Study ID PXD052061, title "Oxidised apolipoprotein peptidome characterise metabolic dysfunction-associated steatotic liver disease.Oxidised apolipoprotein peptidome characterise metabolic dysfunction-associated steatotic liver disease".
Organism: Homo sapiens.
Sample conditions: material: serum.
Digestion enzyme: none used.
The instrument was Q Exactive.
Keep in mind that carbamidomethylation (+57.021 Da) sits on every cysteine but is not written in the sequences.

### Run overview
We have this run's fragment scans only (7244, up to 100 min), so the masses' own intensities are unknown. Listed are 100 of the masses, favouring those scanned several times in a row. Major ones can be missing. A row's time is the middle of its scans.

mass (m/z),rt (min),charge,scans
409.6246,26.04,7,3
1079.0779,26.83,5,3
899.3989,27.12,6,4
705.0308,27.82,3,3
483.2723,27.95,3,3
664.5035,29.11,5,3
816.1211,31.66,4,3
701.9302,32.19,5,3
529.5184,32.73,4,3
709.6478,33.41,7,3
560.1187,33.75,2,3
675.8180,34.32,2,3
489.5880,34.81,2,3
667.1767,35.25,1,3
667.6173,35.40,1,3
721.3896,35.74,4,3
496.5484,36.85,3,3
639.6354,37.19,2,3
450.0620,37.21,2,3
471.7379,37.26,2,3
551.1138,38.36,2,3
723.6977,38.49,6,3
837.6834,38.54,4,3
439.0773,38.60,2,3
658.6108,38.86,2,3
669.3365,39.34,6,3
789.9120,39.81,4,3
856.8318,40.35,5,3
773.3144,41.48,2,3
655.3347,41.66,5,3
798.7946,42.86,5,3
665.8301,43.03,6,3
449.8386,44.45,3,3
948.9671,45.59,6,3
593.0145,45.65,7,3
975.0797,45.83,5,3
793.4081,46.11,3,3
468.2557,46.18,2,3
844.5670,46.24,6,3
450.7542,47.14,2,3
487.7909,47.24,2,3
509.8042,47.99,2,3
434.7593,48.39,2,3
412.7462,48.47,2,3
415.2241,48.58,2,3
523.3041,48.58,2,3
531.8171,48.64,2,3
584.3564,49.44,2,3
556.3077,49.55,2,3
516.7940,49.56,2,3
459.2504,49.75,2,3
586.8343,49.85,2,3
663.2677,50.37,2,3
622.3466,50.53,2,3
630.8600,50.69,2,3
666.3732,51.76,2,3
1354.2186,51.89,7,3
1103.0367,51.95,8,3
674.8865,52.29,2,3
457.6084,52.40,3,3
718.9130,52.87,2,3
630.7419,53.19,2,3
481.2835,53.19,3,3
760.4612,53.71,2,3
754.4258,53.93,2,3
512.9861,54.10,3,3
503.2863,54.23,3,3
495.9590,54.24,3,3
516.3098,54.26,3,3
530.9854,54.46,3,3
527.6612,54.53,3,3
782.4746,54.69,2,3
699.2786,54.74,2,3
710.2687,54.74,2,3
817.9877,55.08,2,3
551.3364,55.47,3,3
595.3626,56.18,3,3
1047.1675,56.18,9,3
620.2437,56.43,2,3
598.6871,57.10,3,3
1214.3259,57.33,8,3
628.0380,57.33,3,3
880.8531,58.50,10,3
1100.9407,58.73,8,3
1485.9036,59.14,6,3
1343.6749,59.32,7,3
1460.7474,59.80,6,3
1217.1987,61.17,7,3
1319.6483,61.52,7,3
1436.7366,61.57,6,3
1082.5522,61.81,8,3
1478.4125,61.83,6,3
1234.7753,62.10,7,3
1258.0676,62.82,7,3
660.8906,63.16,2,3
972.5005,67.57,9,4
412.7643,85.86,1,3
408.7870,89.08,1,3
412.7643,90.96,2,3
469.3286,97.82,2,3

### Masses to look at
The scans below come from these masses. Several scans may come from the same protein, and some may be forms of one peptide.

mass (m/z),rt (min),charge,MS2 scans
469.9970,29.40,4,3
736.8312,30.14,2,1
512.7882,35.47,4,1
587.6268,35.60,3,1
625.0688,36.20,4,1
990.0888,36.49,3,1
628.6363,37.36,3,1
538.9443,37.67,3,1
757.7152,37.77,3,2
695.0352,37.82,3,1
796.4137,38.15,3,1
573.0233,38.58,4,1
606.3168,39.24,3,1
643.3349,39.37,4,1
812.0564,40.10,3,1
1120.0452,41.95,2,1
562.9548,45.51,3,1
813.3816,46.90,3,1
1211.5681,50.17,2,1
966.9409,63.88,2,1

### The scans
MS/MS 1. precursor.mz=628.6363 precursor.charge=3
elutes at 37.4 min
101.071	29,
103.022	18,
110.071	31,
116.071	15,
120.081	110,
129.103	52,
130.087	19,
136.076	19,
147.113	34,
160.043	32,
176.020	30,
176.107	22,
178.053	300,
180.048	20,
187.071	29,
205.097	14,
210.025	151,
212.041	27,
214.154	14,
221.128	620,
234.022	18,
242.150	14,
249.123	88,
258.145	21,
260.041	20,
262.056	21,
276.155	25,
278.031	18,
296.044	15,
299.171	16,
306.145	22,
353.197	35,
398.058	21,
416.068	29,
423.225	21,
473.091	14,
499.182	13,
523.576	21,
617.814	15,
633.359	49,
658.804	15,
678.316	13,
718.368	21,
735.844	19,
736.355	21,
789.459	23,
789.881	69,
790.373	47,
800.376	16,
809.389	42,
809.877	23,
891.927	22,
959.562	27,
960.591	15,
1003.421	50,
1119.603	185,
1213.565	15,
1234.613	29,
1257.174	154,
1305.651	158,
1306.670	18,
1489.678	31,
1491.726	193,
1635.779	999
Top hit: TFGSGEADCGLRPLFEK
Estimated probability: 99%
Protein: Prothrombin (F2, P00734)
Ion assignments:
101.071	29 n/a,
103.022	18 n/a,
110.071	31 n/a,
116.071	15 n/a,
120.081	110 Imm-F,
129.103	52 y1-H2O,
130.087	19 y1-NH3,
136.076	19 n/a,
147.113	34 y1,
160.043	32 n/a,
176.020	30 n/a,
176.107	22 n/a,
178.053	300 n/a,
180.048	20 n/a,
187.071	29 int(GE),
205.097	14 int(FG),
210.025	151 n/a,
212.041	27 n/a,
214.154	14 n/a,
221.128	620 a2,
234.022	18 n/a,
242.150	14 n/a,
249.123	88 b2,
258.145	21 y2-H2O,
260.041	20 n/a,
262.056	21 n/a,
276.155	25 y2,
278.031	18 n/a,
296.044	15 n/a,
299.171	16 n/a,
306.145	22 b3,
353.197	35 n/a,
398.058	21 n/a,
416.068	29 n/a,
423.225	21 y3,
473.091	14 n/a,
499.182	13 n/a,
523.576	21 n/a,
617.814	15 y10++,
633.359	49 y5,
658.804	15 n/a,
678.316	13 n/a,
718.368	21 n/a,
735.844	19 n/a,
736.355	21 n/a,
789.459	23 y6,
789.881	69 y14++,
790.373	47 n/a,
800.376	16 n/a,
809.389	42 y15-H2O++,
809.877	23 y15-NH3++,
891.927	22 y16++,
959.562	27 y8,
960.591	15 n/a,
1003.421	50 n/a,
1119.603	185 y9,
1213.565	15 n/a,
1234.613	29 y10,
1257.174	154 n/a,
1305.651	158 y11,
1306.670	18 n/a,
1489.678	31 n/a,
1491.726	193 y13,
1635.779	999 y15

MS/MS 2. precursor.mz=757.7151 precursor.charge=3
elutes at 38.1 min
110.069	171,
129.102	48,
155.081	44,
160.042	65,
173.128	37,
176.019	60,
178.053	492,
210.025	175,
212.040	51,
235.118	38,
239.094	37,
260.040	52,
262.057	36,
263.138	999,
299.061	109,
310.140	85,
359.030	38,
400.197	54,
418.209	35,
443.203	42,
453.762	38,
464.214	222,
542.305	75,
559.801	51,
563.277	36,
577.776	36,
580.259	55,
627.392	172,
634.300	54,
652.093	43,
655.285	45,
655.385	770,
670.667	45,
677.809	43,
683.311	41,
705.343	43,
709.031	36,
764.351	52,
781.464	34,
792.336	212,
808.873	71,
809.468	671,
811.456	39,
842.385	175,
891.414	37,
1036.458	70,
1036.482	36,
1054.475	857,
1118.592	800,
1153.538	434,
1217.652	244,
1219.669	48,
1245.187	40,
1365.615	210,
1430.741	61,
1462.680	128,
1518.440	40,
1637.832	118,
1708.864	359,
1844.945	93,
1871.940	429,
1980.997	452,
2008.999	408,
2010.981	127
Top hit: SRQLGLPGPPDVPDHAAYHPF
Estimated probability: 99%
Protein: Inter-alpha-trypsin inhibitor heavy chain H4 (ITIH4, Q14624)
Ion assignments:
110.069	171 Imm-H,
129.102	48 n/a,
155.081	44 int(PG),
160.042	65 n/a,
173.128	37 n/a,
176.019	60 n/a,
178.053	492 n/a,
210.025	175 n/a,
212.040	51 n/a,
235.118	38 int(HP),
239.094	37 n/a,
260.040	52 n/a,
262.057	36 n/a,
263.138	999 y2,
299.061	109 n/a,
310.140	85 int(PPD),
359.030	38 n/a,
400.197	54 y3,
418.209	35 n/a,
443.203	42 int(HAAY),
453.762	38 b9++,
464.214	222 int(PGPPD),
542.305	75 b5,
559.801	51 b11++,
563.277	36 int(PGPPDV),
577.776	36 n/a,
580.259	55 n/a,
627.392	172 a6,
634.300	54 y5,
652.093	43 n/a,
655.285	45 int(PDHAAY),
655.385	770 b6,
670.667	45 n/a,
677.809	43 n/a,
683.311	41 y12++,
705.343	43 y6,
709.031	36 n/a,
764.351	52 n/a,
781.464	34 a8,
792.336	212 n/a,
808.873	71 y15++,
809.468	671 b8,
811.456	39 n/a,
842.385	175 y7,
891.414	37 n/a,
1036.458	70 y9-H2O,
1036.482	36 n/a,
1054.475	857 y9,
1118.592	800 b11,
1153.538	434 y10,
1217.652	244 b12,
1219.669	48 n/a,
1245.187	40 n/a,
1365.615	210 y12,
1430.741	61 n/a,
1462.680	128 y13,
1518.440	40 n/a,
1637.832	118 b16,
1708.864	359 b17,
1844.945	93 n/a,
1871.940	429 b18,
1980.997	452 a19,
2008.999	408 b19,
2010.981	127 y19-NH3

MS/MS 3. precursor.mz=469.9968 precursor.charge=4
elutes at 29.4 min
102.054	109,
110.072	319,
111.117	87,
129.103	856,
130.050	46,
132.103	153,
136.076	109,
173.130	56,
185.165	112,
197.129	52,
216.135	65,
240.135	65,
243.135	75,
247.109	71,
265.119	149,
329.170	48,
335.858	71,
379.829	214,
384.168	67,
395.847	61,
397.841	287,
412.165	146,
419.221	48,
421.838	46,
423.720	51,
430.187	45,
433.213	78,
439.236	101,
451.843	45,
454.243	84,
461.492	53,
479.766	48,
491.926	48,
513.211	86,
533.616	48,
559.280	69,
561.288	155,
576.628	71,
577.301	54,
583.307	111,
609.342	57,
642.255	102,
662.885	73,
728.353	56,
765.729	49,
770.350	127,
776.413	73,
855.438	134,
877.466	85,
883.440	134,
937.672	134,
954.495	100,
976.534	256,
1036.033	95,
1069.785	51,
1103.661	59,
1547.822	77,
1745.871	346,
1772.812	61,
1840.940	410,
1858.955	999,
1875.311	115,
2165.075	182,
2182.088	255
Top hit: EYHTEKLVTSKGDKEL
Estimated probability: 90%
Protein: Fibrinogen alpha chain (FGA, P02671)
Ion assignments:
102.054	109 a1,
110.072	319 Imm-H,
111.117	87 n/a,
129.103	856 n/a,
130.050	46 n/a,
132.103	153 y1,
136.076	109 Imm-Y,
173.130	56 n/a,
185.165	112 n/a,
197.129	52 n/a,
216.135	65 n/a,
240.135	65 n/a,
243.135	75 y2-H2O,
247.109	71 n/a,
265.119	149 a2,
329.170	48 n/a,
335.858	71 n/a,
379.829	214 n/a,
384.168	67 n/a,
395.847	61 n/a,
397.841	287 n/a,
412.165	146 b3-H2O,
419.221	48 n/a,
421.838	46 n/a,
423.720	51 n/a,
430.187	45 n/a,
433.213	78 n/a,
439.236	101 y8++,
451.843	45 n/a,
454.243	84 n/a,
461.492	53 n/a,
479.766	48 y9-H2O++,
491.926	48 n/a,
513.211	86 b4-H2O,
533.616	48 n/a,
559.280	69 n/a,
561.288	155 y5,
576.628	71 n/a,
577.301	54 n/a,
583.307	111 y15+++,
609.342	57 n/a,
642.255	102 b5-H2O,
662.885	73 n/a,
728.353	56 n/a,
765.729	49 n/a,
770.350	127 b6-H2O,
776.413	73 y7,
855.438	134 n/a,
877.466	85 y8,
883.440	134 b7-H2O,
937.672	134 n/a,
954.495	100 n/a,
976.534	256 y9,
1036.033	95 n/a,
1069.785	51 n/a,
1103.661	59 n/a,
1547.822	77 n/a,
1745.871	346 b15,
1772.812	61 n/a,
1840.940	410 n/a,
1858.955	999 n/a,
1875.311	115 n/a,
2165.075	182 n/a,
2182.088	255 n/a

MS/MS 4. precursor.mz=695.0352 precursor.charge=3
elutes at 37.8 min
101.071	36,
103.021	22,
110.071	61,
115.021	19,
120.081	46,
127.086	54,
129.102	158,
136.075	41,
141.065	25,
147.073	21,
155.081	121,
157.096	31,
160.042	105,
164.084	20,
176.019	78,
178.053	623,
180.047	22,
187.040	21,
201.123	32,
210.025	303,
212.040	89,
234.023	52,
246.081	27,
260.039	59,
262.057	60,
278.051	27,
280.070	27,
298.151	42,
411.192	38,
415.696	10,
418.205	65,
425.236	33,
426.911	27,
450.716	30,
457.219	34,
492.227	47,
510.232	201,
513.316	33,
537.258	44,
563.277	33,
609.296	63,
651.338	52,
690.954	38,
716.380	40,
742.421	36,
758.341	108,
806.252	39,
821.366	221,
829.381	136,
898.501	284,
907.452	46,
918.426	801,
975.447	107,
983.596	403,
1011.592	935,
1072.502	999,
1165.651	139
Top hit: GVLSSRQLGLPGPPDVPDHAA
Estimated probability: 99%
Protein: Inter-alpha-trypsin inhibitor heavy chain H4 (ITIH4, Q14624)
Ion assignments:
101.071	36 Imm-Q,
103.021	22 n/a,
110.071	61 Imm-H,
115.021	19 n/a,
120.081	46 n/a,
127.086	54 int(PG-CO),
129.102	158 a2,
136.075	41 n/a,
141.065	25 n/a,
147.073	21 n/a,
155.081	121 int(PG),
157.096	31 b2,
160.042	105 n/a,
164.084	20 n/a,
176.019	78 n/a,
178.053	623 n/a,
180.047	22 n/a,
187.040	21 n/a,
201.123	32 int(LS),
210.025	303 n/a,
212.040	89 n/a,
234.023	52 n/a,
246.081	27 n/a,
260.039	59 n/a,
262.057	60 n/a,
278.051	27 n/a,
280.070	27 n/a,
298.151	42 y3,
411.192	38 y8++,
415.696	10 n/a,
418.205	65 n/a,
425.236	33 n/a,
426.911	27 n/a,
450.716	30 y9-H2O++,
457.219	34 n/a,
492.227	47 y5-H2O,
510.232	201 y5,
513.316	33 n/a,
537.258	44 n/a,
563.277	33 int(PGPPDV),
609.296	63 y6,
651.338	52 n/a,
690.954	38 n/a,
716.380	40 n/a,
742.421	36 n/a,
758.341	108 n/a,
806.252	39 n/a,
821.366	221 y8,
829.381	136 n/a,
898.501	284 b9,
907.452	46 y18++,
918.426	801 y9,
975.447	107 y10,
983.596	403 a10,
1011.592	935 b10,
1072.502	999 y11,
1165.651	139 b12

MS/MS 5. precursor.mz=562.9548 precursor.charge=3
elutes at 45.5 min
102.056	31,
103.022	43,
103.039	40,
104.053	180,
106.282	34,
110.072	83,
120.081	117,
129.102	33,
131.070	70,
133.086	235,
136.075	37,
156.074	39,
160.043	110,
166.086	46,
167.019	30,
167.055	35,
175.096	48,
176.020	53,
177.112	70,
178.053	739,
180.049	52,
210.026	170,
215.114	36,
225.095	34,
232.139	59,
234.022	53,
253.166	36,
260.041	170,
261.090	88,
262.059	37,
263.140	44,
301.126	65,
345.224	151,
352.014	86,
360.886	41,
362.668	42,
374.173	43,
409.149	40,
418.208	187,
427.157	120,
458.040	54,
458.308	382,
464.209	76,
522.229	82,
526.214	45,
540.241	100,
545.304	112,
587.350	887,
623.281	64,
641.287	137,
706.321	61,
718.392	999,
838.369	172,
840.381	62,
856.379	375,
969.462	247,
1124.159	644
Top hit: DSHSLTTNIMEILRG
Estimated probability: 99%
Protein: Fibrinogen alpha chain (FGA, P02671)
Ion assignments:
102.056	31 Imm-E,
103.022	43 n/a,
103.039	40 n/a,
104.053	180 Imm-M,
106.282	34 n/a,
110.072	83 Imm-H,
120.081	117 n/a,
129.102	33 n/a,
131.070	70 n/a,
133.086	235 n/a,
136.075	37 n/a,
156.074	39 n/a,
160.043	110 n/a,
166.086	46 n/a,
167.019	30 n/a,
167.055	35 n/a,
175.096	48 n/a,
176.020	53 n/a,
177.112	70 n/a,
178.053	739 n/a,
180.049	52 n/a,
210.026	170 n/a,
215.114	36 y2-NH3,
225.095	34 n/a,
232.139	59 y2,
234.022	53 n/a,
253.166	36 n/a,
260.041	170 n/a,
261.090	88 int(ME),
262.059	37 n/a,
263.140	44 n/a,
301.126	65 n/a,
345.224	151 y3,
352.014	86 n/a,
360.886	41 n/a,
362.668	42 b7-H2O++,
374.173	43 int(IME),
409.149	40 b4-H2O,
418.208	187 n/a,
427.157	120 b4,
458.040	54 n/a,
458.308	382 y4,
464.209	76 n/a,
522.229	82 b5-H2O,
526.214	45 n/a,
540.241	100 b5,
545.304	112 n/a,
587.350	887 y5,
623.281	64 b6-H2O,
641.287	137 b6,
706.321	61 n/a,
718.392	999 y6,
838.369	172 b8-H2O,
840.381	62 n/a,
856.379	375 b8,
969.462	247 b9,
1124.159	644 n/a

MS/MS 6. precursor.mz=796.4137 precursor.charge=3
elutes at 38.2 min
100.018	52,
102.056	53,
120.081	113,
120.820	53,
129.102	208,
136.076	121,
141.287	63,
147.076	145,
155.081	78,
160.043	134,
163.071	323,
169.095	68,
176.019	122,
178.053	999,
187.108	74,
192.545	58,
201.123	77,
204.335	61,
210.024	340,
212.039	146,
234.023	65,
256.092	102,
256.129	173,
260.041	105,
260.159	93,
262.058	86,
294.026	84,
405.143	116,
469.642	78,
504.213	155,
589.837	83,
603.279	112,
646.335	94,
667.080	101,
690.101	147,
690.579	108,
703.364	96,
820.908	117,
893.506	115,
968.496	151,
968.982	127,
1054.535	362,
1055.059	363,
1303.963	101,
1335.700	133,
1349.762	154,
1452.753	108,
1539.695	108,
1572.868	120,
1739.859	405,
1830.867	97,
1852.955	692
Top hit: GSEMVVAGKLQDRGPDVLTATVSG
Estimated probability: 90%
Protein: Inter-alpha-trypsin inhibitor heavy chain H4 (ITIH4, Q14624)
Ion assignments:
100.018	52 n/a,
102.056	53 Imm-E,
120.081	113 n/a,
120.820	53 n/a,
129.102	208 n/a,
136.076	121 n/a,
141.287	63 n/a,
147.076	145 n/a,
155.081	78 n/a,
160.043	134 n/a,
163.071	323 y2,
169.095	68 n/a,
176.019	122 n/a,
178.053	999 n/a,
187.108	74 n/a,
192.545	58 n/a,
201.123	77 n/a,
204.335	61 n/a,
210.024	340 n/a,
212.039	146 n/a,
234.023	65 n/a,
256.092	102 b3-H2O,
256.129	173 n/a,
260.041	105 n/a,
260.159	93 n/a,
262.058	86 n/a,
294.026	84 n/a,
405.143	116 b4,
469.642	78 n/a,
504.213	155 b5,
589.837	83 n/a,
603.279	112 b6,
646.335	94 n/a,
667.080	101 n/a,
690.101	147 n/a,
690.579	108 n/a,
703.364	96 n/a,
820.908	117 b16++,
893.506	115 n/a,
968.496	151 b19-H2O++,
968.982	127 n/a,
1054.535	362 b21-H2O++,
1055.059	363 n/a,
1303.963	101 n/a,
1335.700	133 n/a,
1349.762	154 n/a,
1452.753	108 n/a,
1539.695	108 n/a,
1572.868	120 n/a,
1739.859	405 b17,
1830.867	97 n/a,
1852.955	692 b18

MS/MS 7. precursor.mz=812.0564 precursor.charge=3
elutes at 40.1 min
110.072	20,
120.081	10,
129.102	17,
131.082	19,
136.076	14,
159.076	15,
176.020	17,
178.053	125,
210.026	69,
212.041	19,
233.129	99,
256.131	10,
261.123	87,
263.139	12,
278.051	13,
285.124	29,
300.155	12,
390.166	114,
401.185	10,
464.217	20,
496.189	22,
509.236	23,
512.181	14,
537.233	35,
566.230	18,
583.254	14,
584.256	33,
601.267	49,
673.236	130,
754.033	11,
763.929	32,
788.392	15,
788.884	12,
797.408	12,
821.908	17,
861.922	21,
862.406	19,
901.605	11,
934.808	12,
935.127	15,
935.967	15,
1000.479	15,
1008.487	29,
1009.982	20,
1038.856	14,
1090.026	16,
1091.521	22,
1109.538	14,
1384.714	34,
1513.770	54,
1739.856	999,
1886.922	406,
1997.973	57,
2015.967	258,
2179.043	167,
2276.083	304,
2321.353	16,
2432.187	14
Top hit: SAPYEFPEESPIEQLEERRQ
Estimated probability: 90%
Protein: AMP deaminase 2 (AMPD2, Q01433)
Ion assignments:
110.072	20 n/a,
120.081	10 Imm-F,
129.102	17 n/a,
131.082	19 a2,
136.076	14 Imm-Y,
159.076	15 b2,
176.020	17 n/a,
178.053	125 n/a,
210.026	69 n/a,
212.041	19 n/a,
233.129	99 int(PY-CO),
256.131	10 b3,
261.123	87 int(PY),
263.139	12 n/a,
278.051	13 n/a,
285.124	29 n/a,
300.155	12 n/a,
390.166	114 int(PYE),
401.185	10 b4-H2O,
464.217	20 n/a,
496.189	22 n/a,
509.236	23 n/a,
512.181	14 n/a,
537.233	35 int(PYEF),
566.230	18 n/a,
583.254	14 n/a,
584.256	33 n/a,
601.267	49 n/a,
673.236	130 n/a,
754.033	11 n/a,
763.929	32 n/a,
788.392	15 n/a,
788.884	12 n/a,
797.408	12 n/a,
821.908	17 y13++,
861.922	21 y14-NH3++,
862.406	19 n/a,
901.605	11 n/a,
934.808	12 n/a,
935.127	15 n/a,
935.967	15 n/a,
1000.479	15 n/a,
1008.487	29 y16++,
1009.982	20 n/a,
1038.856	14 n/a,
1090.026	16 y17++,
1091.521	22 n/a,
1109.538	14 n/a,
1384.714	34 y11,
1513.770	54 y12,
1739.856	999 y14,
1886.922	406 y15,
1997.973	57 y16-H2O,
2015.967	258 y16,
2179.043	167 y17,
2276.083	304 y18,
2321.353	16 n/a,
2432.187	14 n/a

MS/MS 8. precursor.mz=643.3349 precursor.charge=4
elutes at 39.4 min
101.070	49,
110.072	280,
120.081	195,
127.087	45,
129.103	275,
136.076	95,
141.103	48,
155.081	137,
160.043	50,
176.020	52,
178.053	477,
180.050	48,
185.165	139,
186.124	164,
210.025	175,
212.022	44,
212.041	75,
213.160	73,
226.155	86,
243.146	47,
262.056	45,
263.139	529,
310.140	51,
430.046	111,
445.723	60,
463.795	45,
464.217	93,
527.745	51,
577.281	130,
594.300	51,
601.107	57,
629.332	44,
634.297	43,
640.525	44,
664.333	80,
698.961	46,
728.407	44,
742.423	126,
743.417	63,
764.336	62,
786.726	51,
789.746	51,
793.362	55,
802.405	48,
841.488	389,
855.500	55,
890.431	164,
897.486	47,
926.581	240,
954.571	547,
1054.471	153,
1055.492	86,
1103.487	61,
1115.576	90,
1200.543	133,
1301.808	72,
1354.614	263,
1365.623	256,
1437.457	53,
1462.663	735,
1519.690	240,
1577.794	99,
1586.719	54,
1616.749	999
Against scan 2, the neutral mass is about 299.19 Da heavier. Recurring here: scan 2's y2, y5, y9, y12 and y13. Shifted by that mass: that scan's b5 to 841.488 (b8 here), b6 to 954.571 (b9 here).
Top hit: VLSSRQLGLPGPPDVPDHAAYHPF
Estimated probability: 90%
Protein: Inter-alpha-trypsin inhibitor heavy chain H4 (ITIH4, Q14624)
Ion assignments:
101.070	49 Imm-Q,
110.072	280 Imm-H,
120.081	195 Imm-F,
127.087	45 int(PG-CO),
129.103	275 n/a,
136.076	95 Imm-Y,
141.103	48 n/a,
155.081	137 int(PG),
160.043	50 n/a,
176.020	52 n/a,
178.053	477 n/a,
180.050	48 n/a,
185.165	139 a2,
186.124	164 n/a,
210.025	175 n/a,
212.022	44 n/a,
212.041	75 n/a,
213.160	73 b2,
226.155	86 n/a,
243.146	47 n/a,
262.056	45 n/a,
263.139	529 y2,
310.140	51 int(PPD),
430.046	111 n/a,
445.723	60 n/a,
463.795	45 n/a,
464.217	93 int(PGPPD),
527.745	51 y9++,
577.281	130 y10++,
594.300	51 n/a,
601.107	57 n/a,
629.332	44 n/a,
634.297	43 y5,
640.525	44 n/a,
664.333	80 n/a,
698.961	46 n/a,
728.407	44 n/a,
742.423	126 n/a,
743.417	63 n/a,
764.336	62 n/a,
786.726	51 y22+++,
789.746	51 n/a,
793.362	55 n/a,
802.405	48 n/a,
841.488	389 b8,
855.500	55 n/a,
890.431	164 n/a,
897.486	47 n/a,
926.581	240 a9,
954.571	547 b9,
1054.471	153 y9,
1055.492	86 n/a,
1103.487	61 n/a,
1115.576	90 n/a,
1200.543	133 n/a,
1301.808	72 n/a,
1354.614	263 n/a,
1365.623	256 y12,
1437.457	53 n/a,
1462.663	735 y13,
1519.690	240 y14,
1577.794	99 n/a,
1586.719	54 n/a,
1616.749	999 y15

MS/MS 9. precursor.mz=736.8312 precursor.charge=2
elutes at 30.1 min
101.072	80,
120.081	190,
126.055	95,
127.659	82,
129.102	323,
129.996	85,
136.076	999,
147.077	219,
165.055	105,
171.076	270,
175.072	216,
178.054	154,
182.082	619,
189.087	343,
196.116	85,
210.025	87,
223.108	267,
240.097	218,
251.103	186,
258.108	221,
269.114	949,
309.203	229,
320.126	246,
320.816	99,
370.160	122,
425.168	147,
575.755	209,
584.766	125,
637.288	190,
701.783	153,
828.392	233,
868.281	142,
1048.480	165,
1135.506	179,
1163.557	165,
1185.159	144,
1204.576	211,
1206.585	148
Top hit: SSYSKQFTSSTSY
Estimated probability: 99%
Protein: Fibrinogen alpha chain (FGA, P02671)
Ion assignments:
101.072	80 Imm-Q,
120.081	190 Imm-F,
126.055	95 n/a,
127.659	82 n/a,
129.102	323 n/a,
129.996	85 n/a,
136.076	999 Imm-Y,
147.077	219 a2,
165.055	105 n/a,
171.076	270 int(TS-H2O),
175.072	216 b2,
178.054	154 n/a,
182.082	619 y1,
189.087	343 int(TS),
196.116	85 n/a,
210.025	87 n/a,
223.108	267 n/a,
240.097	218 n/a,
251.103	186 y2-H2O,
258.108	221 n/a,
269.114	949 y2,
309.203	229 n/a,
320.126	246 b3-H2O,
320.816	99 n/a,
370.160	122 y3,
425.168	147 b4,
575.755	209 n/a,
584.766	125 n/a,
637.288	190 b12-H2O++,
701.783	153 n/a,
828.392	233 b7,
868.281	142 n/a,
1048.480	165 n/a,
1135.506	179 n/a,
1163.557	165 n/a,
1185.159	144 n/a,
1204.576	211 n/a,
1206.585	148 n/a

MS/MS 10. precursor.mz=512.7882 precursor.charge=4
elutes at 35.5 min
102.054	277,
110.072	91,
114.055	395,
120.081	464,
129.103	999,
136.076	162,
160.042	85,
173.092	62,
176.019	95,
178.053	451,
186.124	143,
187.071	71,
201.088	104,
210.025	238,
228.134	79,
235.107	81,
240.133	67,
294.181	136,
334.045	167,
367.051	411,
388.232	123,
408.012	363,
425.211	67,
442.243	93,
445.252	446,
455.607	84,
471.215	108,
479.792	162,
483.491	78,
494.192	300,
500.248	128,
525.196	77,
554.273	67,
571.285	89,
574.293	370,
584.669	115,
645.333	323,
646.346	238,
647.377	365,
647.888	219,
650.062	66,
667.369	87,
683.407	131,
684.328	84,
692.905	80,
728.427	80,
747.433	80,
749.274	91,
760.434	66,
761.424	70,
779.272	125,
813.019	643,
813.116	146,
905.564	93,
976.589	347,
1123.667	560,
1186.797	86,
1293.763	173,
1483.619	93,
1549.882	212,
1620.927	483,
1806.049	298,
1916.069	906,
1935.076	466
Top hit: [Acetyl]-AEGKAGGAAGLFAKQVQKKF
Estimated probability: 85%
Other possibilities: AEGK[Acetyl]AGGAAGLFAKQVQKKF (prob. 10%)
Positional isomers that this scan does not fully resolve.
Protein: Bridging integrator 2 (BIN2, Q9UBW5)
Ion assignments under the best match:
102.054	277 Imm-E,
110.072	91 n/a,
114.055	395 b1,
120.081	464 Imm-F,
129.103	999 n/a,
136.076	162 n/a,
160.042	85 n/a,
173.092	62 n/a,
176.019	95 n/a,
178.053	451 n/a,
186.124	143 n/a,
187.071	71 n/a,
201.088	104 n/a,
210.025	238 n/a,
228.134	79 n/a,
235.107	81 n/a,
240.133	67 n/a,
294.181	136 y2,
334.045	167 n/a,
367.051	411 n/a,
388.232	123 n/a,
408.012	363 n/a,
425.211	67 n/a,
442.243	93 n/a,
445.252	446 n/a,
455.607	84 y12+++,
471.215	108 n/a,
479.792	162 n/a,
483.491	78 n/a,
494.192	300 n/a,
500.248	128 n/a,
525.196	77 n/a,
554.273	67 n/a,
571.285	89 n/a,
574.293	370 n/a,
584.669	115 n/a,
645.333	323 n/a,
646.346	238 n/a,
647.377	365 y11++,
647.888	219 n/a,
650.062	66 n/a,
667.369	87 n/a,
683.407	131 n/a,
684.328	84 b8,
692.905	80 n/a,
728.427	80 n/a,
747.433	80 n/a,
749.274	91 n/a,
760.434	66 y6-NH3,
761.424	70 n/a,
779.272	125 n/a,
813.019	643 n/a,
813.116	146 n/a,
905.564	93 y7,
976.589	347 y8,
1123.667	560 y9,
1186.797	86 n/a,
1293.763	173 y11,
1483.619	93 n/a,
1549.882	212 y15,
1620.927	483 y16,
1806.049	298 y18,
1916.069	906 n/a,
1935.076	466 y19

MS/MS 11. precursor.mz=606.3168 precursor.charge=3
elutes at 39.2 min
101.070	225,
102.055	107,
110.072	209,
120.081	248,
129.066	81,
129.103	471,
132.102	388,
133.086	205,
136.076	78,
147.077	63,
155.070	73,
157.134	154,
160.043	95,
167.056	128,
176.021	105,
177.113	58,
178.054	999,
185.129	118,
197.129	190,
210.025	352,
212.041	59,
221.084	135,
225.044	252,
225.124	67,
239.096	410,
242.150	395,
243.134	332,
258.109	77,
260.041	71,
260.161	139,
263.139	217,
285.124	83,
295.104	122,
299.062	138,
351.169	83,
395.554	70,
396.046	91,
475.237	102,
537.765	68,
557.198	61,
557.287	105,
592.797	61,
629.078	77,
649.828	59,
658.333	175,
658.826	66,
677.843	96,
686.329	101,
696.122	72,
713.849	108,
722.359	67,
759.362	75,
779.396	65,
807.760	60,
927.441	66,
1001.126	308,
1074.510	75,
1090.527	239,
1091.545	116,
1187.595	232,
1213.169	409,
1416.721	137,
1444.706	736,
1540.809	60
Top hit: ALKDEEKMELQEIQL
Estimated probability: 99%
Protein: Tropomyosin alpha-3 chain (TPM3, P06753)
Ion assignments:
101.070	225 Imm-Q,
102.055	107 Imm-E,
110.072	209 n/a,
120.081	248 n/a,
129.066	81 n/a,
129.103	471 n/a,
132.102	388 y1,
133.086	205 n/a,
136.076	78 n/a,
147.077	63 n/a,
155.070	73 n/a,
157.134	154 a2,
160.043	95 n/a,
167.056	128 n/a,
176.021	105 n/a,
177.113	58 n/a,
178.054	999 n/a,
185.129	118 b2,
197.129	190 n/a,
210.025	352 n/a,
212.041	59 n/a,
221.084	135 n/a,
225.044	252 n/a,
225.124	67 n/a,
239.096	410 n/a,
242.150	395 y2-H2O,
243.134	332 y2-NH3,
258.109	77 n/a,
260.041	71 n/a,
260.161	139 y2,
263.139	217 n/a,
285.124	83 n/a,
295.104	122 n/a,
299.062	138 n/a,
351.169	83 n/a,
395.554	70 n/a,
396.046	91 n/a,
475.237	102 n/a,
537.765	68 b9++,
557.198	61 n/a,
557.287	105 b5,
592.797	61 n/a,
629.078	77 n/a,
649.828	59 b11-NH3++,
658.333	175 b11++,
658.826	66 n/a,
677.843	96 n/a,
686.329	101 b6,
696.122	72 n/a,
713.849	108 b12-H2O++,
722.359	67 n/a,
759.362	75 n/a,
779.396	65 b13++,
807.760	60 n/a,
927.441	66 n/a,
1001.126	308 n/a,
1074.510	75 b9,
1090.527	239 n/a,
1091.545	116 n/a,
1187.595	232 b10,
1213.169	409 n/a,
1416.721	137 n/a,
1444.706	736 b12,
1540.809	60 n/a

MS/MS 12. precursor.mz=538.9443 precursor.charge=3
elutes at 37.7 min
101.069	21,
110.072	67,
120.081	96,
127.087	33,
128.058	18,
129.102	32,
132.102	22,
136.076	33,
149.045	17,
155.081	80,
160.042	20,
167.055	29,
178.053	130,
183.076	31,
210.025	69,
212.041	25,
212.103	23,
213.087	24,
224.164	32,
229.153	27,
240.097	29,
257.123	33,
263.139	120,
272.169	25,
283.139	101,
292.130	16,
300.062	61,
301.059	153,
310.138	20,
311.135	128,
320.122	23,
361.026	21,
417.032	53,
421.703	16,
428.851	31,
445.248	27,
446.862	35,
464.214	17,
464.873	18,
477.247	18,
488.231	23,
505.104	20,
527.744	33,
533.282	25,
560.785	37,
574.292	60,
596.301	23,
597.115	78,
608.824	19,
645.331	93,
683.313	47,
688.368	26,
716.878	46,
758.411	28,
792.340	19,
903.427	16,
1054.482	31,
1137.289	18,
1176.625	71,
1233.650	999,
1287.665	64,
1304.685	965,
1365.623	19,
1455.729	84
Top hit: [Gln->pyro-Glu]-QAGAAGSRMNFRPGVL
Estimated probability: 90%
Protein: Inter-alpha-trypsin inhibitor heavy chain H4 (ITIH4, Q14624)
Ion assignments:
101.069	21 Imm-Q,
110.072	67 n/a,
120.081	96 Imm-F,
127.087	33 n/a,
128.058	18 n/a,
129.102	32 n/a,
132.102	22 y1,
136.076	33 n/a,
149.045	17 n/a,
155.081	80 a2,
160.042	20 n/a,
167.055	29 n/a,
178.053	130 n/a,
183.076	31 b2,
210.025	69 n/a,
212.041	25 n/a,
212.103	23 a3,
213.087	24 n/a,
224.164	32 n/a,
229.153	27 n/a,
240.097	29 b3,
257.123	33 int(GAAG),
263.139	120 n/a,
272.169	25 n/a,
283.139	101 a4,
292.130	16 n/a,
300.062	61 n/a,
301.059	153 n/a,
310.138	20 n/a,
311.135	128 b4,
320.122	23 n/a,
361.026	21 n/a,
417.032	53 n/a,
421.703	16 n/a,
428.851	31 n/a,
445.248	27 n/a,
446.862	35 n/a,
464.214	17 n/a,
464.873	18 n/a,
477.247	18 n/a,
488.231	23 n/a,
505.104	20 n/a,
527.744	33 n/a,
533.282	25 n/a,
560.785	37 n/a,
574.292	60 n/a,
596.301	23 n/a,
597.115	78 n/a,
608.824	19 n/a,
645.331	93 n/a,
683.313	47 n/a,
688.368	26 y13++,
716.878	46 y14++,
758.411	28 n/a,
792.340	19 n/a,
903.427	16 n/a,
1054.482	31 n/a,
1137.289	18 n/a,
1176.625	71 y10,
1233.650	999 y11,
1287.665	64 y12-NH3,
1304.685	965 y12,
1365.623	19 n/a,
1455.729	84 n/a

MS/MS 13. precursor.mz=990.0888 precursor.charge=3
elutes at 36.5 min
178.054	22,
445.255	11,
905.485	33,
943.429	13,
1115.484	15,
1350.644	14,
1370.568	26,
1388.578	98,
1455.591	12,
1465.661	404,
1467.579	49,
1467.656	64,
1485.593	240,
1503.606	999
Top hit: IDCGHSFCRPCLCLCSEEGRAPMR
Estimated probability: 60%
Protein: Tripartite motif-containing protein 64 (TRIM64, A6NGJ6) (or a close relative), if the peptide is right
Ion assignments:
178.054	22 n/a,
445.255	11 n/a,
905.485	33 n/a,
943.429	13 n/a,
1115.484	15 n/a,
1350.644	14 n/a,
1370.568	26 y22++,
1388.578	98 b23-H2O++,
1455.591	12 n/a,
1465.661	404 y12,
1467.579	49 n/a,
1467.656	64 n/a,
1485.593	240 b12-H2O,
1503.606	999 b12

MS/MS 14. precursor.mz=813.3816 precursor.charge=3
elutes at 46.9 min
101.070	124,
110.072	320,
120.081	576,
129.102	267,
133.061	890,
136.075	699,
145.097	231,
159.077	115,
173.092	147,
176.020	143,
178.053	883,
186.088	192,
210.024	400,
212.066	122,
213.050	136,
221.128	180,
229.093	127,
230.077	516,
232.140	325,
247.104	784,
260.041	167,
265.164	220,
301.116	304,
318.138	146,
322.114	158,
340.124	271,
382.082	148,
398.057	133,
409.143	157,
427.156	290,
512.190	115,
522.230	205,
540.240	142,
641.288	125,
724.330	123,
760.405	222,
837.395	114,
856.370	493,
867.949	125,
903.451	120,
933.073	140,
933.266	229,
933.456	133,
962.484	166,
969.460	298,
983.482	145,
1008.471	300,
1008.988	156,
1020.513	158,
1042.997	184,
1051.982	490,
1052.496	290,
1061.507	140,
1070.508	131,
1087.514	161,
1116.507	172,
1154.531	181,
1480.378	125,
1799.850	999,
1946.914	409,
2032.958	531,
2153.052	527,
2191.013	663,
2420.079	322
Compared with scan 5, this peptide measures about 751.28 Da heavier. Shared peaks include that scan's b4, b5, b6, b8 and b9.
Top hit: DSHSLTTNIM[Oxidation]EILRGDFSSANN
Estimated probability: 99%
Protein: Fibrinogen alpha chain (FGA, P02671)
Ion assignments:
101.070	124 n/a,
110.072	320 Imm-H,
120.081	576 Imm-F,
129.102	267 n/a,
133.061	890 y1,
136.075	699 n/a,
145.097	231 n/a,
159.077	115 int(SA),
173.092	147 n/a,
176.020	143 n/a,
178.053	883 n/a,
186.088	192 int(AN),
210.024	400 n/a,
212.066	122 n/a,
213.050	136 n/a,
221.128	180 n/a,
229.093	127 y2-H2O,
230.077	516 y2-NH3,
232.140	325 n/a,
247.104	784 y2,
260.041	167 n/a,
265.164	220 n/a,
301.116	304 y3-NH3,
318.138	146 y3,
322.114	158 b3-H2O,
340.124	271 b3,
382.082	148 n/a,
398.057	133 n/a,
409.143	157 b4-H2O,
427.156	290 b4,
512.190	115 n/a,
522.230	205 b5-H2O,
540.240	142 b5,
641.288	125 b6,
724.330	123 b7-H2O,
760.405	222 n/a,
837.395	114 n/a,
856.370	493 b8,
867.949	125 n/a,
903.451	120 n/a,
933.073	140 n/a,
933.266	229 n/a,
933.456	133 n/a,
962.484	166 n/a,
969.460	298 b9,
983.482	145 n/a,
1008.471	300 b18-H2O++,
1008.988	156 n/a,
1020.513	158 n/a,
1042.997	184 n/a,
1051.982	490 b19-H2O++,
1052.496	290 b19-NH3++,
1061.507	140 n/a,
1070.508	131 n/a,
1087.514	161 b20-H2O++,
1116.507	172 b10,
1154.531	181 n/a,
1480.378	125 n/a,
1799.850	999 b16,
1946.914	409 b17,
2032.958	531 n/a,
2153.052	527 n/a,
2191.013	663 n/a,
2420.079	322 n/a

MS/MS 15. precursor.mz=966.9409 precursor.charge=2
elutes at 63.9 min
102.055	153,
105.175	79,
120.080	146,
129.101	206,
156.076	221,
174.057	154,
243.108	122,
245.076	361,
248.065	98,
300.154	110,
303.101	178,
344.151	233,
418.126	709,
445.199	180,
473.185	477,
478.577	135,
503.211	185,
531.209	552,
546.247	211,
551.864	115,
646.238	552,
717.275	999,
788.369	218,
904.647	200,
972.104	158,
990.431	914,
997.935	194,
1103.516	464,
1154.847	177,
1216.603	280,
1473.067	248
Top hit: [Acetyl]-MEDLDALLSDLETTTSH
Estimated probability: 99%
Protein: Transforming growth factor beta-1-induced transcript 1 protein (TGFB1I1, O43294)
Ion assignments:
102.055	153 Imm-E,
105.175	79 n/a,
120.080	146 n/a,
129.101	206 n/a,
156.076	221 y1,
174.057	154 b1,
243.108	122 y2,
245.076	361 int(ED),
248.065	98 n/a,
300.154	110 int(LDA),
303.101	178 b2,
344.151	233 y3,
418.126	709 b3,
445.199	180 y4,
473.185	477 int(EDLD),
478.577	135 n/a,
503.211	185 a4,
531.209	552 b4,
546.247	211 y5,
551.864	115 n/a,
646.238	552 b5,
717.275	999 b6,
788.369	218 y7,
904.647	200 n/a,
972.104	158 n/a,
990.431	914 y9,
997.935	194 n/a,
1103.516	464 y10,
1154.847	177 n/a,
1216.603	280 y11,
1473.067	248 n/a

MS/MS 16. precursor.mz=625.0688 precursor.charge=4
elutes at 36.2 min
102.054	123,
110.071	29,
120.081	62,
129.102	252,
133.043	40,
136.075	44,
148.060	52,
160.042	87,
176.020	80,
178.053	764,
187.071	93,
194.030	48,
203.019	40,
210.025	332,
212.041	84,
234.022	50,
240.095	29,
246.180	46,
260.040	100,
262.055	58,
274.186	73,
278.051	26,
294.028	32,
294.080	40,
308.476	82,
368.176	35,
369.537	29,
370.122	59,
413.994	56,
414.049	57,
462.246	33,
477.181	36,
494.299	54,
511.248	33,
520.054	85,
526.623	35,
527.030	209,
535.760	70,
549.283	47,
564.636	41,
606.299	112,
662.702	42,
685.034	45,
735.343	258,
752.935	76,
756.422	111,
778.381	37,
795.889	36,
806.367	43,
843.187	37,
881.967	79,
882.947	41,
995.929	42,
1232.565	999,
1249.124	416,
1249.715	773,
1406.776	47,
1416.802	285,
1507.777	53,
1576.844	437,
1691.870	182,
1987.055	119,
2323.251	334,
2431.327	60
Top hit: RTFGSGEADCGLRPLFEKKSLE
Estimated probability: 90%
Protein: Prothrombin (F2, P00734)
Ion assignments:
102.054	123 Imm-E,
110.071	29 n/a,
120.081	62 Imm-F,
129.102	252 n/a,
133.043	40 Imm-C(cam),
136.075	44 n/a,
148.060	52 y1,
160.042	87 n/a,
176.020	80 n/a,
178.053	764 n/a,
187.071	93 n/a,
194.030	48 n/a,
203.019	40 n/a,
210.025	332 n/a,
212.041	84 n/a,
234.022	50 n/a,
240.095	29 n/a,
246.180	46 n/a,
260.040	100 n/a,
262.055	58 n/a,
274.186	73 n/a,
278.051	26 n/a,
294.028	32 n/a,
294.080	40 n/a,
308.476	82 n/a,
368.176	35 b7++,
369.537	29 n/a,
370.122	59 n/a,
413.994	56 n/a,
414.049	57 n/a,
462.246	33 b4,
477.181	36 n/a,
494.299	54 n/a,
511.248	33 n/a,
520.054	85 n/a,
526.623	35 n/a,
527.030	209 n/a,
535.760	70 n/a,
549.283	47 b5,
564.636	41 y14+++,
606.299	112 b6,
662.702	42 n/a,
685.034	45 n/a,
735.343	258 b7,
752.935	76 n/a,
756.422	111 n/a,
778.381	37 a8,
795.889	36 n/a,
806.367	43 b8,
843.187	37 n/a,
881.967	79 y15++,
882.947	41 n/a,
995.929	42 n/a,
1232.565	999 n/a,
1249.124	416 precursor++,
1249.715	773 n/a,
1406.776	47 n/a,
1416.802	285 y12,
1507.777	53 n/a,
1576.844	437 y13,
1691.870	182 y14,
1987.055	119 n/a,
2323.251	334 n/a,
2431.327	60 n/a

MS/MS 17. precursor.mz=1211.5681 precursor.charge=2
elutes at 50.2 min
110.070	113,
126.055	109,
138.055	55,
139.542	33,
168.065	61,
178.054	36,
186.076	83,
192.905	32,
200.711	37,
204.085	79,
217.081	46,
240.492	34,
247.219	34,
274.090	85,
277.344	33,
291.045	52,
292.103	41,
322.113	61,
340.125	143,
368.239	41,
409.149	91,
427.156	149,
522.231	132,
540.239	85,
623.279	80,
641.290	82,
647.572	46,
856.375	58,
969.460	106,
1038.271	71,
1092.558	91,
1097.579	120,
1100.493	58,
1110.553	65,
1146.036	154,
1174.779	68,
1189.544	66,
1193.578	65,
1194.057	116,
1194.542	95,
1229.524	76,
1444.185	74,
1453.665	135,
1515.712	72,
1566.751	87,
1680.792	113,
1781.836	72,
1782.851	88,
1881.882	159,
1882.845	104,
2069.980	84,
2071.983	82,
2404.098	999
Compared with scan 14, the neutral mass is about 16.00 Da lighter. Shared peaks include that scan's b3, b4, b5, b6, b8 and b9. Moved by the same mass: that scan's b10 to 1100.493.
Top hit: DSHSLTTNIMEILRGDFSSANN
Estimated probability: 90%
Protein: Fibrinogen alpha chain (FGA, P02671)
Ion assignments:
110.070	113 Imm-H,
126.055	109 n/a,
138.055	55 n/a,
139.542	33 n/a,
168.065	61 n/a,
178.054	36 n/a,
186.076	83 n/a,
192.905	32 n/a,
200.711	37 n/a,
204.085	79 n/a,
217.081	46 n/a,
240.492	34 n/a,
247.219	34 n/a,
274.090	85 n/a,
277.344	33 n/a,
291.045	52 n/a,
292.103	41 n/a,
322.113	61 b3-H2O,
340.125	143 b3,
368.239	41 n/a,
409.149	91 b4-H2O,
427.156	149 b4,
522.231	132 b5-H2O,
540.239	85 b5,
623.279	80 b6-H2O,
641.290	82 b6,
647.572	46 n/a,
856.375	58 b8,
969.460	106 b9,
1038.271	71 n/a,
1092.558	91 n/a,
1097.579	120 n/a,
1100.493	58 b10,
1110.553	65 y20++,
1146.036	154 n/a,
1174.779	68 n/a,
1189.544	66 n/a,
1193.578	65 y11,
1194.057	116 n/a,
1194.542	95 n/a,
1229.524	76 b11,
1444.185	74 n/a,
1453.665	135 y13,
1515.712	72 n/a,
1566.751	87 y14,
1680.792	113 y15,
1781.836	72 y16,
1782.851	88 y16 isotope,
1881.882	159 n/a,
1882.845	104 n/a,
2069.980	84 n/a,
2071.983	82 n/a,
2404.098	999 n/a

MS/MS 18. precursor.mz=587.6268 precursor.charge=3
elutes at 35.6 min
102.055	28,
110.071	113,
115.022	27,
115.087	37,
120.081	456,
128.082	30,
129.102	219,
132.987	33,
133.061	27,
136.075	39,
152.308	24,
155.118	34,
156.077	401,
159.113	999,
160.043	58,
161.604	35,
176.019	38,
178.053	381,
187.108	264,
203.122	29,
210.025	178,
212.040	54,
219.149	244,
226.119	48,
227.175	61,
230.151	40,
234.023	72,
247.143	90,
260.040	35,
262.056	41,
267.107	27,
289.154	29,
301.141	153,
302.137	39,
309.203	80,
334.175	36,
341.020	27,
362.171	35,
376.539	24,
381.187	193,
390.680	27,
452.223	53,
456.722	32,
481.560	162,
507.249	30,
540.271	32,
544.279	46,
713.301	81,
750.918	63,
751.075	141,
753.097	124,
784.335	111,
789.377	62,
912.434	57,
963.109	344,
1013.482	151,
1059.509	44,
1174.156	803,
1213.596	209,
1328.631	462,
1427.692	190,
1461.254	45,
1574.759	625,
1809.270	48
Top hit: SVFVDSLTKATCAPQH
Estimated probability: 99%
Protein: Filamin-A (FLNA, P21333)
Ion assignments:
102.055	28 n/a,
110.071	113 Imm-H,
115.022	27 n/a,
115.087	37 n/a,
120.081	456 Imm-F,
128.082	30 n/a,
129.102	219 n/a,
132.987	33 n/a,
133.061	27 n/a,
136.075	39 n/a,
152.308	24 n/a,
155.118	34 n/a,
156.077	401 y1,
159.113	999 a2,
160.043	58 n/a,
161.604	35 n/a,
176.019	38 n/a,
178.053	381 n/a,
187.108	264 b2,
203.122	29 n/a,
210.025	178 n/a,
212.040	54 n/a,
219.149	244 int(VF-CO),
226.119	48 int(PQ),
227.175	61 n/a,
230.151	40 int(TK),
234.023	72 n/a,
247.143	90 int(VF),
260.040	35 n/a,
262.056	41 n/a,
267.107	27 y2-NH3,
289.154	29 n/a,
301.141	153 n/a,
302.137	39 n/a,
309.203	80 n/a,
334.175	36 b3,
341.020	27 n/a,
362.171	35 int(FVD),
376.539	24 n/a,
381.187	193 y3,
390.680	27 n/a,
452.223	53 y4,
456.722	32 y8++,
481.560	162 n/a,
507.249	30 y9++,
540.271	32 n/a,
544.279	46 n/a,
713.301	81 y6,
750.918	63 n/a,
751.075	141 n/a,
753.097	124 n/a,
784.335	111 y7,
789.377	62 n/a,
912.434	57 y8,
963.109	344 n/a,
1013.482	151 y9,
1059.509	44 n/a,
1174.156	803 n/a,
1213.596	209 y11,
1328.631	462 y12,
1427.692	190 y13,
1461.254	45 n/a,
1574.759	625 y14,
1809.270	48 n/a

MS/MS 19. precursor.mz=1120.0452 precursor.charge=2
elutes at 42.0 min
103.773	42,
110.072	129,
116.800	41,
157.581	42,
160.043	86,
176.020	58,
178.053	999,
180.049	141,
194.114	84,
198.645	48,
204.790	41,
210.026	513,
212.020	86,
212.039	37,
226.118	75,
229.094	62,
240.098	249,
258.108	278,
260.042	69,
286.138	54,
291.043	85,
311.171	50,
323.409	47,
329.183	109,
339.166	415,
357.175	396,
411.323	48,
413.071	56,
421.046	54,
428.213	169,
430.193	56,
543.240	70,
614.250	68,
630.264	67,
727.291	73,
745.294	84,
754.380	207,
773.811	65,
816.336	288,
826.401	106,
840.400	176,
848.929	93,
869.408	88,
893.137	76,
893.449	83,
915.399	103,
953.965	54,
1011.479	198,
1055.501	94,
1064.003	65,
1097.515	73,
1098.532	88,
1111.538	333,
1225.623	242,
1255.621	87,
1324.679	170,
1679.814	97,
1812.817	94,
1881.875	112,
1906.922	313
Top hit: [Acetyl]-AGSVADSDAVVKLDDGHLNNSL
Estimated probability: 99%
Protein: Galectin-related protein (LGALSL, Q3ZCW2)
Ion assignments:
103.773	42 n/a,
110.072	129 Imm-H,
116.800	41 n/a,
157.581	42 n/a,
160.043	86 n/a,
176.020	58 n/a,
178.053	999 n/a,
180.049	141 n/a,
194.114	84 n/a,
198.645	48 n/a,
204.790	41 n/a,
210.026	513 n/a,
212.020	86 n/a,
212.039	37 n/a,
226.118	75 n/a,
229.094	62 int(NN),
240.098	249 b3-H2O,
258.108	278 b3,
260.042	69 n/a,
286.138	54 int(VAD),
291.043	85 n/a,
311.171	50 n/a,
323.409	47 n/a,
329.183	109 a4,
339.166	415 b4-H2O,
357.175	396 b4,
411.323	48 n/a,
413.071	56 n/a,
421.046	54 n/a,
428.213	169 b5,
430.193	56 y4-NH3,
543.240	70 b6,
614.250	68 n/a,
630.264	67 b7,
727.291	73 b8-H2O,
745.294	84 b8,
754.380	207 y7,
773.811	65 n/a,
816.336	288 b9,
826.401	106 n/a,
840.400	176 b17++,
848.929	93 y16++,
869.408	88 y8,
893.137	76 n/a,
893.449	83 n/a,
915.399	103 b10,
953.965	54 b19++,
1011.479	198 n/a,
1055.501	94 n/a,
1064.003	65 n/a,
1097.515	73 y10,
1098.532	88 n/a,
1111.538	333 precursor-NH3++,
1225.623	242 y11,
1255.621	87 n/a,
1324.679	170 y12,
1679.814	97 b17,
1812.817	94 n/a,
1881.875	112 n/a,
1906.922	313 b19

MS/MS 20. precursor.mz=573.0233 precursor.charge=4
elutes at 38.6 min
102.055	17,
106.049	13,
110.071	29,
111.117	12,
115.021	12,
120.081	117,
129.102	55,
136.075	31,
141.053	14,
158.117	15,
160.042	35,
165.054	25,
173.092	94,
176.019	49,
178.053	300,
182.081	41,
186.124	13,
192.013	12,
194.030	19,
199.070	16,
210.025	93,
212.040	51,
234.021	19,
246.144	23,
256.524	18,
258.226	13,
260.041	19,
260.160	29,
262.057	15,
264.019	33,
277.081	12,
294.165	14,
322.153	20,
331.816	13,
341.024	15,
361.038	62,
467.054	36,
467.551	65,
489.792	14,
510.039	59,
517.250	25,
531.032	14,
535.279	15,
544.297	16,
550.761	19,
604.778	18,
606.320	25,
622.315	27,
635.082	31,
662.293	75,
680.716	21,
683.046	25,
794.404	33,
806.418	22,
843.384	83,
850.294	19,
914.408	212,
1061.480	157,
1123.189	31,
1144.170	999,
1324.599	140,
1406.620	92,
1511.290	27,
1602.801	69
Top hit: HRHPDEAAFFDTASTGKTFPG
Estimated probability: 99%
Protein: Fibrinogen alpha chain (FGA, P02671)
Ion assignments:
102.055	17 Imm-E,
106.049	13 n/a,
110.071	29 Imm-H,
111.117	12 n/a,
115.021	12 n/a,
120.081	117 Imm-F,
129.102	55 n/a,
136.075	31 n/a,
141.053	14 n/a,
158.117	15 n/a,
160.042	35 n/a,
165.054	25 n/a,
173.092	94 y2,
176.019	49 n/a,
178.053	300 n/a,
182.081	41 n/a,
186.124	13 n/a,
192.013	12 n/a,
194.030	19 n/a,
199.070	16 n/a,
210.025	93 n/a,
212.040	51 n/a,
234.021	19 n/a,
246.144	23 n/a,
256.524	18 n/a,
258.226	13 n/a,
260.041	19 n/a,
260.160	29 n/a,
262.057	15 n/a,
264.019	33 n/a,
277.081	12 n/a,
294.165	14 b2,
322.153	20 b5++,
331.816	13 n/a,
341.024	15 n/a,
361.038	62 n/a,
467.054	36 n/a,
467.551	65 n/a,
489.792	14 n/a,
510.039	59 n/a,
517.250	25 n/a,
531.032	14 n/a,
535.279	15 n/a,
544.297	16 n/a,
550.761	19 n/a,
604.778	18 b10++,
606.320	25 y6,
622.315	27 n/a,
635.082	31 n/a,
662.293	75 b11++,
680.716	21 n/a,
683.046	25 n/a,
794.404	33 y8,
806.418	22 n/a,
843.384	83 b7,
850.294	19 n/a,
914.408	212 b8,
1061.480	157 b9,
1123.189	31 n/a,
1144.170	999 n/a,
1324.599	140 n/a,
1406.620	92 b12-H2O,
1511.290	27 n/a,
1602.801	69 n/a

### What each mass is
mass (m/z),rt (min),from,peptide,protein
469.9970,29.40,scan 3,EYHTEKLVTSKGDKEL,FGA
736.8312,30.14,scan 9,SSYSKQFTSSTSY,FGA
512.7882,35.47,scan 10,[Acetyl]-AEGKAGGAAGLFAKQVQKKF (site uncertain),BIN2
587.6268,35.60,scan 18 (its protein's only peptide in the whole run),SVFVDSLTKATCAPQH,FLNA (rests on one peptide)
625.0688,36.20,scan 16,RTFGSGEADCGLRPLFEKKSLE,F2
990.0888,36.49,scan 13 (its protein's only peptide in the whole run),IDCGHSFCRPCLCLCSEEGRAPMR (uncertain),"TRIM64 (or a close relative), if the peptide is right (rests on one peptide)"
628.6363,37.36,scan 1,TFGSGEADCGLRPLFEK,F2
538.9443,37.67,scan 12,[Gln->pyro-Glu]-QAGAAGSRMNFRPGVL,ITIH4
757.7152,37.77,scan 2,SRQLGLPGPPDVPDHAAYHPF,ITIH4
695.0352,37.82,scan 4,GVLSSRQLGLPGPPDVPDHAA,ITIH4
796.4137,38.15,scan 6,GSEMVVAGKLQDRGPDVLTATVSG,ITIH4
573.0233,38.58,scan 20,HRHPDEAAFFDTASTGKTFPG,FGA
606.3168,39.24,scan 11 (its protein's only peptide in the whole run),ALKDEEKMELQEIQL,TPM3 (rests on one peptide)
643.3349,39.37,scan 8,VLSSRQLGLPGPPDVPDHAAYHPF,ITIH4
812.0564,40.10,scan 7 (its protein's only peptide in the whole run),SAPYEFPEESPIEQLEERRQ,AMPD2 (rests on one peptide)
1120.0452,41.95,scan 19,[Acetyl]-AGSVADSDAVVKLDDGHLNNSL,LGALSL
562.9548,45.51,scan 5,DSHSLTTNIMEILRG,FGA
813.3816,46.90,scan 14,DSHSLTTNIM[Oxidation]EILRGDFSSANN,FGA
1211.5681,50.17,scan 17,DSHSLTTNIMEILRGDFSSANN,FGA
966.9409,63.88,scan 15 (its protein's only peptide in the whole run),[Acetyl]-MEDLDALLSDLETTTSH,TGFB1I1 (rests on one peptide)

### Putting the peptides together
- Scans 1 and 16: 2 peptides of Prothrombin (F2, P00734). These scans cover residues 327-348 of its 622 residues.
- Scans 2, 4, 6, 8 and 12: 5 peptides of Inter-alpha-trypsin inhibitor heavy chain H4 (ITIH4, Q14624). These scans cover residues 488-511 and 650-687 of its 930 residues.
- Scans 3, 5, 9, 14, 17 and 20: 5 peptides of Fibrinogen alpha chain (FGA, P02671). These scans cover residues 101-122, 427-442, 511-531 and 577-589 of its 866 residues.